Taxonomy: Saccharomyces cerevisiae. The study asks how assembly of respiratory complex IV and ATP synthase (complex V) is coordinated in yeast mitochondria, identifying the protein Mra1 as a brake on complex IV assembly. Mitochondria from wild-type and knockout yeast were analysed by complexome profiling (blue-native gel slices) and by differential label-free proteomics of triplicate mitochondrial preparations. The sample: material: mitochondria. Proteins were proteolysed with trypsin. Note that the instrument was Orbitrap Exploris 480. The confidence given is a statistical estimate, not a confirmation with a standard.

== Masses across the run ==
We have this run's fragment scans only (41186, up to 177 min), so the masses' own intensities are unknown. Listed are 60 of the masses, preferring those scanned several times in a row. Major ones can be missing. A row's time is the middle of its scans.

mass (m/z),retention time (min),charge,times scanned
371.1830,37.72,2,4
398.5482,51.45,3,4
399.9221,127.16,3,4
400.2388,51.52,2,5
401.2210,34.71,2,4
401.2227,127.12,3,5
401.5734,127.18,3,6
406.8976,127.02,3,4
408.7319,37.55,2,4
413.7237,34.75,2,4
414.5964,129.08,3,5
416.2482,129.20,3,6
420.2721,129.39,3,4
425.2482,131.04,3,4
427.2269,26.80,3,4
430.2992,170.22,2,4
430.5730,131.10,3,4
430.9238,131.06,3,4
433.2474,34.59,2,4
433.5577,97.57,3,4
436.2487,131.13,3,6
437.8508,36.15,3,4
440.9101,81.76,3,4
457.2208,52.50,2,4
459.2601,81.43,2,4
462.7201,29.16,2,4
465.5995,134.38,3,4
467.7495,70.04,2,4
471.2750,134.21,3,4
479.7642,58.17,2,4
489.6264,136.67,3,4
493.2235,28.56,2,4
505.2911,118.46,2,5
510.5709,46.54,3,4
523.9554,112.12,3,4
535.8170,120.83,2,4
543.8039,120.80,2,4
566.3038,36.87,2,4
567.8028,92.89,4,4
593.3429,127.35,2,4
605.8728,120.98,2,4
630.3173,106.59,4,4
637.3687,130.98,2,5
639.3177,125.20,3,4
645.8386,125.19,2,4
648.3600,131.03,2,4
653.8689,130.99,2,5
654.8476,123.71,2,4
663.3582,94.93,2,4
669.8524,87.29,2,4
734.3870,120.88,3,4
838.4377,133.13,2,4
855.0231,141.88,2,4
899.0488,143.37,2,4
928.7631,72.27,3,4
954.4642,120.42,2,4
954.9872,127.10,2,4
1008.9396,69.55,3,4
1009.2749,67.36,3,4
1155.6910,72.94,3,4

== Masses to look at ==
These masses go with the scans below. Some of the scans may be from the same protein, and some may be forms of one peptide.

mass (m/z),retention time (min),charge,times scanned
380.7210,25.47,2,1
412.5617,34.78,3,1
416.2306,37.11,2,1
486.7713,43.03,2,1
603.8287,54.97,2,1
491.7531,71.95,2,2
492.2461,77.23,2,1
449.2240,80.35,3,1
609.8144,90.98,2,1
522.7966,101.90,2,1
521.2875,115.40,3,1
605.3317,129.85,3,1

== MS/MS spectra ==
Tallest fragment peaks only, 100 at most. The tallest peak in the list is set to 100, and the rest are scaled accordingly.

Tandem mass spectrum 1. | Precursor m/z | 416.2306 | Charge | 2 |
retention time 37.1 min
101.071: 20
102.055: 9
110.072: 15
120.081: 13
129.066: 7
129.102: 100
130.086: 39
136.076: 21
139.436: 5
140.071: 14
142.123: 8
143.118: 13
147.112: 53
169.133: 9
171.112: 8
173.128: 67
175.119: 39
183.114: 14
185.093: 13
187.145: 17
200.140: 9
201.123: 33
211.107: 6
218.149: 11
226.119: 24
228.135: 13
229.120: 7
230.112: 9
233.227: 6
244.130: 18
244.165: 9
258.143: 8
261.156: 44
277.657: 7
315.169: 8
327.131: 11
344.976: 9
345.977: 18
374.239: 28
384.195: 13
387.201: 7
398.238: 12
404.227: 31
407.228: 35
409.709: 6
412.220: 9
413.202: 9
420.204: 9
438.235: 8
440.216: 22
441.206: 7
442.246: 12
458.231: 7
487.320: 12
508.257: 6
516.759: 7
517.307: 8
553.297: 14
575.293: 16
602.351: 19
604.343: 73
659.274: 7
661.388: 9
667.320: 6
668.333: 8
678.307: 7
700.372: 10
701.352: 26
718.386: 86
Shortlist:
#1 QTDIINK (very likely, 90%)
Marked peaks:
  101.071 a1
  129.102 y1-H2O
  130.086 y1-NH3
  147.112 y1
  230.112 b2
  244.130 y2-NH3
  244.165 y4++
  261.156 y2
  327.131 b3-H2O
  374.239 y3
  407.228 precursor-H2O++
  440.216 b4-H2O
  487.320 y4
  553.297 b5-H2O
  602.351 y5

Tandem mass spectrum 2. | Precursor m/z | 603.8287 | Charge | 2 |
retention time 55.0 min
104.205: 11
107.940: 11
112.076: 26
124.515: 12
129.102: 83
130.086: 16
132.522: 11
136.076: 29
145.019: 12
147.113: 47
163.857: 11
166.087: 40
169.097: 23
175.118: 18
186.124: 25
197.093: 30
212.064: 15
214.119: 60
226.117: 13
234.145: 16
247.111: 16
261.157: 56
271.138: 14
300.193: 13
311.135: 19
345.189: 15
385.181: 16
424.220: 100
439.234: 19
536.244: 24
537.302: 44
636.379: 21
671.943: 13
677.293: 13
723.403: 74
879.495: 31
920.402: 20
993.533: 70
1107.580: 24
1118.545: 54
Shortlist:
#1 VNNK(+27.99)SVIYNK (very likely, 90%)
Marked peaks:
  129.102 y1-H2O
  130.086 y1-NH3
  136.076 immonium Y
  147.113 y1
  186.124 a2
  197.093 b2-NH3
  214.119 b2
  261.157 y2
  271.138 int NK(+27.99)
  300.193 int SVI
  311.135 b3-NH3
  385.181 int NNK(+27.99)
  424.220 y3
  537.302 y4
  636.379 y5
  723.403 y6
  879.495 y7
  993.533 y8
  1107.580 y9

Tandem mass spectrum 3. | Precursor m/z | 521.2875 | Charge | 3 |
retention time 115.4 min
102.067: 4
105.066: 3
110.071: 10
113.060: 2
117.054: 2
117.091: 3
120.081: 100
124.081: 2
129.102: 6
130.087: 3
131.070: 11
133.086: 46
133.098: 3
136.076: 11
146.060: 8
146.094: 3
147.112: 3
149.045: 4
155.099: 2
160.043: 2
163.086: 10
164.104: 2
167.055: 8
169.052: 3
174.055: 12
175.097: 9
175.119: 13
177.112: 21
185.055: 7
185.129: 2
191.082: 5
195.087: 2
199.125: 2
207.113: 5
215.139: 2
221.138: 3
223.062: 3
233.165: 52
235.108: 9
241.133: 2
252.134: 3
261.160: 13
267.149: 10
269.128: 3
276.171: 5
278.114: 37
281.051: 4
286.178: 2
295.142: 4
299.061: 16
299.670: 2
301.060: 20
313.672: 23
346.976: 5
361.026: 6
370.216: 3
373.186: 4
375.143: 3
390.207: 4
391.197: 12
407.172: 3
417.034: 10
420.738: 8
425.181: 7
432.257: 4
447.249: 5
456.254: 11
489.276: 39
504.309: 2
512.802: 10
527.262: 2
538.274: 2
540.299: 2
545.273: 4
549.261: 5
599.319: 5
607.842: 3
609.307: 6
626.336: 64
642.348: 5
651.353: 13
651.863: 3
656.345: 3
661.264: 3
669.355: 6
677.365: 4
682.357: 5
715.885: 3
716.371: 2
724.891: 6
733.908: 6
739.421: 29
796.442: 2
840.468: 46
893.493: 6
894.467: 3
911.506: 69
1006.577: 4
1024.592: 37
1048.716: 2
Shortlist:
#1 IFSW(+3.99)LATIHGGSIR (very likely, 90%)
Marked peaks:
  110.071 immonium H
  120.081 immonium F
  175.119 y1
  185.129 int LA
  195.087 int HG
  207.113 int FS-CO
  215.139 int TI
  233.165 a2
  235.108 int FS
  261.160 b2
  278.114 int SW(+3.99)
  286.178 int LAT
  313.672 y6++
  370.216 y7++
  373.186 int SW(+3.99)L-H2O
  391.197 int SW(+3.99)L
  407.172 int FSW(+3.99)-H2O
  420.738 y8++
  425.181 int FSW(+3.99)
  432.257 y4
  447.249 y9-H2O++
  456.254 y9++
  489.276 y5
  512.802 y10++
  538.274 b4
  599.319 y11-NH3++
  607.842 y11++
  609.307 y6-NH3
  626.336 y6
  642.348 y12-H2O++
  651.353 b5
  715.885 y13-H2O++
  716.371 y13-NH3++
  724.891 y13++
  739.421 y7
  840.468 y8
  893.493 y9-H2O
  894.467 y9-NH3
  911.506 y9
  1006.577 y10-H2O
  1024.592 y10

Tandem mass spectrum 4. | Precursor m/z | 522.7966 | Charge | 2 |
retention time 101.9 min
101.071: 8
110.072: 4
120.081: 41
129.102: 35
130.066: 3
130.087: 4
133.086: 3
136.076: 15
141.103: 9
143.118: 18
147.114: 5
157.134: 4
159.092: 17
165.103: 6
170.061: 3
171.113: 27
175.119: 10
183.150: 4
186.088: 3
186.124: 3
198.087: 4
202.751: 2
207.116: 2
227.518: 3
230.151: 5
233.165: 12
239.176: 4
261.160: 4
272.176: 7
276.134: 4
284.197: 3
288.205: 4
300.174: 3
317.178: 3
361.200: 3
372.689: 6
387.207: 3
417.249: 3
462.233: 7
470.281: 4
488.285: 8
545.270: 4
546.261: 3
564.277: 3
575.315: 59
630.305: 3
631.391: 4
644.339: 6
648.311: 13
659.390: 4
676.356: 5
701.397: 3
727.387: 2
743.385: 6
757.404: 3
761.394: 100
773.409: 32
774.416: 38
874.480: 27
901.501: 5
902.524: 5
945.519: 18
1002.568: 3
Shortlist:
#1 VAIWSAERI (near certain, 99%)
Marked peaks:
  143.118 a2
  159.092 immonium W
  171.113 b2
  272.176 int IW-CO
  284.197 b3
  288.205 y2
  300.174 int IW
  372.689 y6-NH3++
  417.249 y3
  470.281 b4
  488.285 y4
  575.315 y5
  743.385 y6-H2O
  761.394 y6
  874.480 y7
  945.519 y8

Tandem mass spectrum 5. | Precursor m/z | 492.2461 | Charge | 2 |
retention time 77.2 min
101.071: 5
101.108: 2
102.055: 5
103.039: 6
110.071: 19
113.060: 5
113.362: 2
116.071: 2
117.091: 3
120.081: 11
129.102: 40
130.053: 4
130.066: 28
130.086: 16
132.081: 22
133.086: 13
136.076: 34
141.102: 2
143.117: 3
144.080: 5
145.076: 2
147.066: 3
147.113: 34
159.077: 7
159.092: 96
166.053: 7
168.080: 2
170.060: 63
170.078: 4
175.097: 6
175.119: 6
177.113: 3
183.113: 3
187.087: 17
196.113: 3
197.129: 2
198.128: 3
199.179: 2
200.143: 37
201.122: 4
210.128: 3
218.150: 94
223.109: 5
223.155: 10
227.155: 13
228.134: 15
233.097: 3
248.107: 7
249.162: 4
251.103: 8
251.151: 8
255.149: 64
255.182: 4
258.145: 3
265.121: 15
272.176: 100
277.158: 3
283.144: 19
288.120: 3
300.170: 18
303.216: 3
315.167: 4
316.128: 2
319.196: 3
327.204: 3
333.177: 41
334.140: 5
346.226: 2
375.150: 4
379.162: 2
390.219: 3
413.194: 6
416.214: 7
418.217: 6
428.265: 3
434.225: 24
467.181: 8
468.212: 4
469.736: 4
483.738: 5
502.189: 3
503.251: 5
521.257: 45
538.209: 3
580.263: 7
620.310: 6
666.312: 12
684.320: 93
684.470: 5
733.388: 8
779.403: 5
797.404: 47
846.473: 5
Shortlist:
#1 WLYSTN(+0.98)AK (near certain, 99%)
Marked peaks:
  101.108 immonium K
  129.102 y1-H2O
  130.086 y1-NH3
  136.076 immonium Y
  147.113 y1
  159.092 immonium W
  201.122 y2-NH3
  218.150 y2
  223.109 int YS-CO
  249.162 int LY-CO
  251.103 int YS
  272.176 a2
  277.158 int LY
  288.120 int TN(+0.98)A
  300.170 b2
  315.167 y3-H2O
  333.177 y3
  375.150 int STN(+0.98)A
  416.214 y4-H2O
  434.225 y4
  467.181 int YSTN(+0.98)
  503.251 y5-H2O
  521.257 y5
  666.312 y6-H2O
  684.320 y6
  797.404 y7

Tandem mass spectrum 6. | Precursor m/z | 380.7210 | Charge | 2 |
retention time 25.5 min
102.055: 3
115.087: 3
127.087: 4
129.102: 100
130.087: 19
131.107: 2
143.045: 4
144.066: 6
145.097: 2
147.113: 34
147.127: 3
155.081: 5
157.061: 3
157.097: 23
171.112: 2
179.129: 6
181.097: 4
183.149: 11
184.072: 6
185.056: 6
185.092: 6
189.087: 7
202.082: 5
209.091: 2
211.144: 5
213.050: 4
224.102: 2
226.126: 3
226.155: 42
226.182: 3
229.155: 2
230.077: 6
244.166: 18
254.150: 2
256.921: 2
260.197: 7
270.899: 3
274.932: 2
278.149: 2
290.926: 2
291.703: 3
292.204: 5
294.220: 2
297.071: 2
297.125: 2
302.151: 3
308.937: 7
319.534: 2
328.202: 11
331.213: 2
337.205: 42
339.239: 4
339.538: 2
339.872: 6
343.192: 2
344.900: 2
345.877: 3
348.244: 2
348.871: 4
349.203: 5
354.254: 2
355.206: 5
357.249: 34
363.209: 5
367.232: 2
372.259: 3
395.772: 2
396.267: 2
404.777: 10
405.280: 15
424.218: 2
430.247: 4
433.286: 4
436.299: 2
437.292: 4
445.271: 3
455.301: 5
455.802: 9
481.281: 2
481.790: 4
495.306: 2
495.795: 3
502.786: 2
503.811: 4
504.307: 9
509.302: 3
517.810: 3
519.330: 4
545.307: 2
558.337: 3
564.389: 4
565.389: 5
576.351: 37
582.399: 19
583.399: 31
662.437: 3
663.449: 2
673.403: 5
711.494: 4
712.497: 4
Shortlist:
#1 SPGFKPK (near certain, 99%)
Marked peaks:
  129.102 y1-H2O
  130.087 y1-NH3
  147.113 y1
  157.097 a2
  185.092 b2
  224.102 b3-H2O
  226.155 y2-H2O
  244.166 y2
  302.151 int PGF
  337.205 y6++
  372.259 y3
  430.247 int PGFK
  519.330 y4
  576.351 y5
  673.403 y6

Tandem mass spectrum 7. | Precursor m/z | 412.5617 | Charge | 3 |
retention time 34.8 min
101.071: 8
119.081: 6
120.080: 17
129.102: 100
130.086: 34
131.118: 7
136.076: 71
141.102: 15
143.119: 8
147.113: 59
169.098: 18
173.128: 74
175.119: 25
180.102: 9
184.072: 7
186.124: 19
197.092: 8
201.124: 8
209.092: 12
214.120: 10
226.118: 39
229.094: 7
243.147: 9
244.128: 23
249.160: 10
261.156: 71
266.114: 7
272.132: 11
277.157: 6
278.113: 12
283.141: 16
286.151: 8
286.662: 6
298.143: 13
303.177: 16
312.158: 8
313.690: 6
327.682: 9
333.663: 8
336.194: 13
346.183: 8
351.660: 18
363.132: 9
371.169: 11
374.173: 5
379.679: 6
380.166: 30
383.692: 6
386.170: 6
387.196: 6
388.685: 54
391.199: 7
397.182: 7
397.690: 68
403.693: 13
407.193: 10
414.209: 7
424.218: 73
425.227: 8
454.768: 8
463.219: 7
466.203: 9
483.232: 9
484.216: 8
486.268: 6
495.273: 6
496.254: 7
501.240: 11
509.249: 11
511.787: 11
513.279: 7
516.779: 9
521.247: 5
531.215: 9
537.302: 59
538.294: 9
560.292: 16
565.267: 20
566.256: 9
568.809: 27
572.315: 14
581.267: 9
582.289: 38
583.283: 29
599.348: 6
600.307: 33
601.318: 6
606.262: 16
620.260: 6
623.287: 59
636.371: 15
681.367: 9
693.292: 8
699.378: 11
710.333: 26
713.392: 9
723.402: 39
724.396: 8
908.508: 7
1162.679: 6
Compared with scan 2, the neutral mass is about 29.02 Da heavier. Recurring here: scan 2's b2, y1, y2, y3, y4, y5 and y6. Shifted by that mass: that scan's y7 to 908.508.
Shortlist:
#1 VNNK(+57.02)SVIYNK (very likely, 90%)
Marked peaks:
  129.102 y1-H2O
  130.086 y1-NH3
  136.076 immonium Y
  147.113 y1
  186.124 a2
  197.092 b2-NH3
  214.120 b2
  243.147 y2-H2O
  244.128 y2-NH3
  261.156 y2
  387.196 int NK(+57.02)S
  391.199 int IYN
  407.193 y3-NH3
  414.209 int NNK(+57.02)
  424.218 y3
  454.768 y7++
  486.268 int NK(+57.02)SV
  495.273 b4-H2O
  496.254 b4-NH3
  501.240 int NNK(+57.02)S
  511.787 y8++
  513.279 b4
  537.302 y4
  560.292 y9-NH3++
  568.809 y9++
  572.315 a5
  583.283 b5-NH3
  600.307 b5
  636.371 y5
  681.367 b6-H2O
  699.378 b6
  723.402 y6
  908.508 y7

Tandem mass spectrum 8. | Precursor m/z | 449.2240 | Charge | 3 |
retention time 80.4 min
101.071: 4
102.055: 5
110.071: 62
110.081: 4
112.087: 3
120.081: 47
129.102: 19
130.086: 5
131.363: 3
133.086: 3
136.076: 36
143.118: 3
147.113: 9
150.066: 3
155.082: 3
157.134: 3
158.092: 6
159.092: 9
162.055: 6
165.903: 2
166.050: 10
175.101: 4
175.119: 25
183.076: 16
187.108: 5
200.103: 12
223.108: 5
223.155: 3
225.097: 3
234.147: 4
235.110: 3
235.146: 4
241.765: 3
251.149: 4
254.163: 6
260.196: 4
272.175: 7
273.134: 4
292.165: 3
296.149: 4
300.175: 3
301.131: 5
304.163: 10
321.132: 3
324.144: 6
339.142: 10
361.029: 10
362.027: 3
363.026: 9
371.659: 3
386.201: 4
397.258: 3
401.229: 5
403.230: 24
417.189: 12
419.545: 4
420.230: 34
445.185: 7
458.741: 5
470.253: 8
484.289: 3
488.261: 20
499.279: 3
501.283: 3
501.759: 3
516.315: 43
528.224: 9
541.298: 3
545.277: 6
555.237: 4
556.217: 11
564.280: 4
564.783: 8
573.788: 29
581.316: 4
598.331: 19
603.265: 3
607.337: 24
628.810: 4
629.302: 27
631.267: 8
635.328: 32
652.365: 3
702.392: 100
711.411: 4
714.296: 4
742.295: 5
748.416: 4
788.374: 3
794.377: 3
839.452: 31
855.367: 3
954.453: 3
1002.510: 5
Shortlist:
#1 AQGSYHWIVER (very likely, 90%)
Marked peaks:
  101.071 immonium Q
  102.055 immonium E
  110.071 immonium H
  112.087 immonium R-NH3
  136.076 immonium Y
  158.092 y1-NH3
  159.092 immonium W
  175.119 y1
  183.076 b2-NH3
  200.103 b2
  273.134 int YH-CO
  296.149 int HW-CO
  301.131 int YH
  304.163 y2
  324.144 int HW
  386.201 y3-NH3
  403.230 y3
  420.230 y6++
  445.185 int GSYH
  501.759 y7++
  516.315 y4
  545.277 y8++
  564.783 y9-H2O++
  573.788 y9++
  628.810 y10-H2O++
  629.302 y10-NH3++
  702.392 y5
  839.452 y6
  1002.510 y7
Probably co-isolated: RPFSFINSHIK/3 at m/z 449.25, with y1 147.113, b2 254.163, y2 260.196, y3 397.258, b3 401.229, y4 484.289, b4 488.261, y5 598.331, b5 635.328, y6 711.411, b6 748.416

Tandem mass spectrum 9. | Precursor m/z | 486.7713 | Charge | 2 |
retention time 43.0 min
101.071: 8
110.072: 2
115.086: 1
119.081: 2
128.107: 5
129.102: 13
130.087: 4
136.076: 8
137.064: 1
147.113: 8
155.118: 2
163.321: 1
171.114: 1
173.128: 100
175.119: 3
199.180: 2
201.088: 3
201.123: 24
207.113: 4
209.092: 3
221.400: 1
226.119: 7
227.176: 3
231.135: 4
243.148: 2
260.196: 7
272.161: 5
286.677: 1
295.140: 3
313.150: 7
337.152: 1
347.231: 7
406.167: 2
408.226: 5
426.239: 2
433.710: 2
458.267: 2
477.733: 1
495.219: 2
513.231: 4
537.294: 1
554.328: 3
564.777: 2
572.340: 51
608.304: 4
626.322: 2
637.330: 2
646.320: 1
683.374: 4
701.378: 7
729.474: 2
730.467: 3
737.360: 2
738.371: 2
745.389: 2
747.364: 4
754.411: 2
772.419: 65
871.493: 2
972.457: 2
Shortlist:
#1 TVAEPQSIK (near certain, 99%)
Marked peaks:
  101.071 immonium Q
  129.102 y1-H2O
  130.087 y1-NH3
  147.113 y1
  171.114 int VA
  173.128 a2
  201.088 int AE
  201.123 b2
  226.119 int PQ
  260.196 y2
  272.161 b3
  286.677 y5++
  295.140 int PQS-H2O
  313.150 int PQS
  347.231 y3
  458.267 y4-NH3
  554.328 y5-H2O
  572.340 y5
  608.304 b6-H2O
  626.322 b6
  683.374 y6-H2O
  701.378 y6
  754.411 y7-H2O
  772.419 y7
  871.493 y8

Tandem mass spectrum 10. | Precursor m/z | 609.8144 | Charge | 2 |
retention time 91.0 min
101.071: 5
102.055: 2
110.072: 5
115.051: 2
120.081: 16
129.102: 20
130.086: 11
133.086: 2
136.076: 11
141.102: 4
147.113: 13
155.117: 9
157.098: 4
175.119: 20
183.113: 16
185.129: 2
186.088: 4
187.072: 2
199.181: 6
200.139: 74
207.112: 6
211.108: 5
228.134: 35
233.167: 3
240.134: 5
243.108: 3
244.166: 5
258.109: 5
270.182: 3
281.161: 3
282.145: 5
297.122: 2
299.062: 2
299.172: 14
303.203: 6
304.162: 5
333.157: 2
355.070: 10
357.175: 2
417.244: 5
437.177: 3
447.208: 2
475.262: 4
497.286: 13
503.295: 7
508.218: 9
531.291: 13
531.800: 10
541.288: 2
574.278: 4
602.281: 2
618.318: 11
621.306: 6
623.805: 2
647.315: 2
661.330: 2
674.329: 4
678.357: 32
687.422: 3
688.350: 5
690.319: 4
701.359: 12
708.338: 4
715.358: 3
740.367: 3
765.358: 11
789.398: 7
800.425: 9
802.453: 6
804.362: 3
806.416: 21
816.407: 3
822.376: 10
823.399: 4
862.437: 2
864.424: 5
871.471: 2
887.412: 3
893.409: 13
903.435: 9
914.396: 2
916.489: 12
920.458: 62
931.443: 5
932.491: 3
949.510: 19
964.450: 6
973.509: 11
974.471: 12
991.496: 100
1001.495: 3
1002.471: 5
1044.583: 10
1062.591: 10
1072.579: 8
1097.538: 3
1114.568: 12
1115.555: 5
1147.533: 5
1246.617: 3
Shortlist:
#1 NLANQFNLER (near certain, 99%)
Marked peaks:
  101.071 immonium Q
  102.055 immonium E
  120.081 immonium F
  175.119 y1
  185.129 int LA
  186.088 int AN
  200.139 a2
  211.108 b2-NH3
  228.134 b2
  243.108 int NQ
  281.161 b3-H2O
  282.145 b3-NH3
  299.172 b3
  304.162 y2
  357.175 int NLE
  417.244 y3
  531.291 y4
  661.330 y5-NH3
  678.357 y5
  806.416 y6
  903.435 y7-NH3
  920.458 y7
  974.471 y8-NH3
  991.496 y8

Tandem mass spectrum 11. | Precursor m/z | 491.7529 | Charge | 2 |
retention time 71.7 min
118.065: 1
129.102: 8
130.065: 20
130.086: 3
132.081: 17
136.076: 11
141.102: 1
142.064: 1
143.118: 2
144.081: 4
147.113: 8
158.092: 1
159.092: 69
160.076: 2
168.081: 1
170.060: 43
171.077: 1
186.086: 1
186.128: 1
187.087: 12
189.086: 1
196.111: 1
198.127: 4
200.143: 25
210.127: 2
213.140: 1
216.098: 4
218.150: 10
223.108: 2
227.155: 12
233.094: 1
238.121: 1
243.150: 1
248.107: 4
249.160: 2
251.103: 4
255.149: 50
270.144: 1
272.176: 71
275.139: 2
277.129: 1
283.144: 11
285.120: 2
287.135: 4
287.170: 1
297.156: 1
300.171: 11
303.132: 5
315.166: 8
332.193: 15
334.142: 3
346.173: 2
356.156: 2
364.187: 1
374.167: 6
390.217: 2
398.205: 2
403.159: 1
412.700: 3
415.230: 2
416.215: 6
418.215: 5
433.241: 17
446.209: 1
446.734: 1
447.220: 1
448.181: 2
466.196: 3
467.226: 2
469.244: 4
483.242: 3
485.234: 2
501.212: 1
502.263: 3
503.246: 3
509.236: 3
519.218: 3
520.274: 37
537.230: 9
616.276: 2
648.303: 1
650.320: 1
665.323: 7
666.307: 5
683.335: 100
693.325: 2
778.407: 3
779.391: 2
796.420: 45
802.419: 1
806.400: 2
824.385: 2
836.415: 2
Compared with scan 5, this peptide measures about 0.99 Da lighter. Shared peaks include scan 5's b2, y1 and y2. Shifted by that mass: scan 5's y3 to 332.193, y4 to 433.241, y5 to 520.274, y6 to 683.335, y7 to 796.420.
Shortlist:
#1 WLYSTNAK (near certain, 99%)
Marked peaks:
  129.102 y1-H2O
  130.086 y1-NH3
  136.076 immonium Y
  147.113 y1
  158.092 int NA-CO
  159.092 immonium W
  171.077 int ST-H2O
  186.086 int NA
  189.086 int ST
  216.098 int TN
  218.150 y2
  223.108 int YS-CO
  233.094 int YS-H2O
  251.103 int YS
  272.176 a2
  285.120 int STN-H2O
  287.135 int TNA
  300.171 b2
  303.132 int STN
  315.166 y3-NH3
  332.193 y3
  364.187 int LYS
  374.167 int STNA
  415.230 y4-H2O
  416.215 y4-NH3
  433.241 y4
  466.196 int YSTN
  483.242 precursor-NH3++
  502.263 y5-H2O
  503.246 y5-NH3
  520.274 y5
  665.323 y6-H2O
  666.307 y6-NH3
  683.335 y6
  778.407 y7-H2O
  779.391 y7-NH3
  796.420 y7

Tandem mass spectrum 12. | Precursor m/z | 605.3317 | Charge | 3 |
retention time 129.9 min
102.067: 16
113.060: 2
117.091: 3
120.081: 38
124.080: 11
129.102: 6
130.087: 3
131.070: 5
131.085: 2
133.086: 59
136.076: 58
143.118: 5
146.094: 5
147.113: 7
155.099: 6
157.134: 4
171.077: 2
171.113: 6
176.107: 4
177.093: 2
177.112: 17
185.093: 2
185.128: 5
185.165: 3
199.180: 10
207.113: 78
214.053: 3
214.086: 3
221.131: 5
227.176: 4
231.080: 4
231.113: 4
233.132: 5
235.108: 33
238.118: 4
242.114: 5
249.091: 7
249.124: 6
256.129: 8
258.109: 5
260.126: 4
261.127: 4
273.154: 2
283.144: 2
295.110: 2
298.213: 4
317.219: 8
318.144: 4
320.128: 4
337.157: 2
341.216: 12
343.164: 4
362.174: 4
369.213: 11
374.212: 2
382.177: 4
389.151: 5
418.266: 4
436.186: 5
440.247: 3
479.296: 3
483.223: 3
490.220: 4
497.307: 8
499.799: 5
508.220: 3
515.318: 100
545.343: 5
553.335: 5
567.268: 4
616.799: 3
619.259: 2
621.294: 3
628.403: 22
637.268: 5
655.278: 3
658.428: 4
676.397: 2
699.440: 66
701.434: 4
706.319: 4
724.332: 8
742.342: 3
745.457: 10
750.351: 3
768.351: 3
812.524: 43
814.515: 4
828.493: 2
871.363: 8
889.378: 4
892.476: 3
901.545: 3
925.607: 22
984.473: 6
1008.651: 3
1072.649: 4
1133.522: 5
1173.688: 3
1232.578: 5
Shortlist:
#1 AYFTSATM(+15.99)IIAIPTGIK (near certain, 99%)
Marked peaks:
  120.081 immonium F
  129.102 y1-H2O
  130.087 y1-NH3
  136.076 immonium Y
  143.118 int GI-CO
  147.113 y1
  157.134 int IA-CO
  171.113 int GI
  185.128 int IA
  199.180 int II-CO
  207.113 a2
  227.176 int II
  231.080 int TM(+15.99)-H2O
  231.113 int FT-H2O
  233.132 int M(+15.99)I-CO
  235.108 b2
  238.118 int PTG-H2O
  242.114 int TSA-H2O
  249.091 int TM(+15.99)
  249.124 int FT
  256.129 int PTG
  260.126 int TSA
  261.127 int M(+15.99)I
  298.213 int IIA
  317.219 y3
  320.128 int ATM(+15.99)
  341.216 y7-H2O++
  362.174 int TM(+15.99)I
  369.213 int IPTG
  374.212 int M(+15.99)II
  382.177 b3
  418.266 y4
  483.223 b4
  497.307 y5-H2O
  515.318 y5
  628.403 y6
  699.440 y7
  724.332 b7-H2O
  742.342 b7
  812.524 y8
  871.363 b8-H2O
  889.378 b8
  925.607 y9
  1008.651 y10-CH4SO
  1072.649 y10
  1173.688 y11

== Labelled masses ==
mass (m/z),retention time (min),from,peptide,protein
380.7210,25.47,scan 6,SPGFKPK,MRPL7
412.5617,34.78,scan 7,VNNK(+57.02)SVIYNK,COX1
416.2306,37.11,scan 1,QTDIINK,PET123
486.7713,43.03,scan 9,TVAEPQSIK,PET123
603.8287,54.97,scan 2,VNNK(+27.99)SVIYNK,COX1
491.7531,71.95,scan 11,WLYSTNAK,COX1 (or a close relative)
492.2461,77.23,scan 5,WLYSTN(+0.98)AK,COX1 (or a close relative)
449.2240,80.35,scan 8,AQGSYHWIVER,SHH4
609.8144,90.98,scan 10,NLANQFNLER,CAT5
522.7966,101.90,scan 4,VAIWSAERI,CAT5
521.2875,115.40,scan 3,IFSW(+3.99)LATIHGGSIR,COX1
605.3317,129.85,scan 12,AYFTSATM(+15.99)IIAIPTGIK,COX1 (or a close relative)

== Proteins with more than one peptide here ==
- Scans 1 and 9: 2 peptides of Small ribosomal subunit protein mS26 (PET123, P17558). These scans cover residues 29-35 and 78-86 of its 318 residues.
- Scans 2, 3, 5, 7, 11 and 12: 4 peptides of Cytochrome c oxidase subunit 1 (COX1, P00401). These scans cover residues 5-12, 303-333 and 484-493 of its 534 residues. 2 of the peptides could also come from a close relative.
- Scans 4 and 10: 2 peptides of 5-demethoxyubiquinone hydroxylase, mitochondrial (CAT5, P41735). These scans cover residues 160-169 and 225-233 of its 233 residues.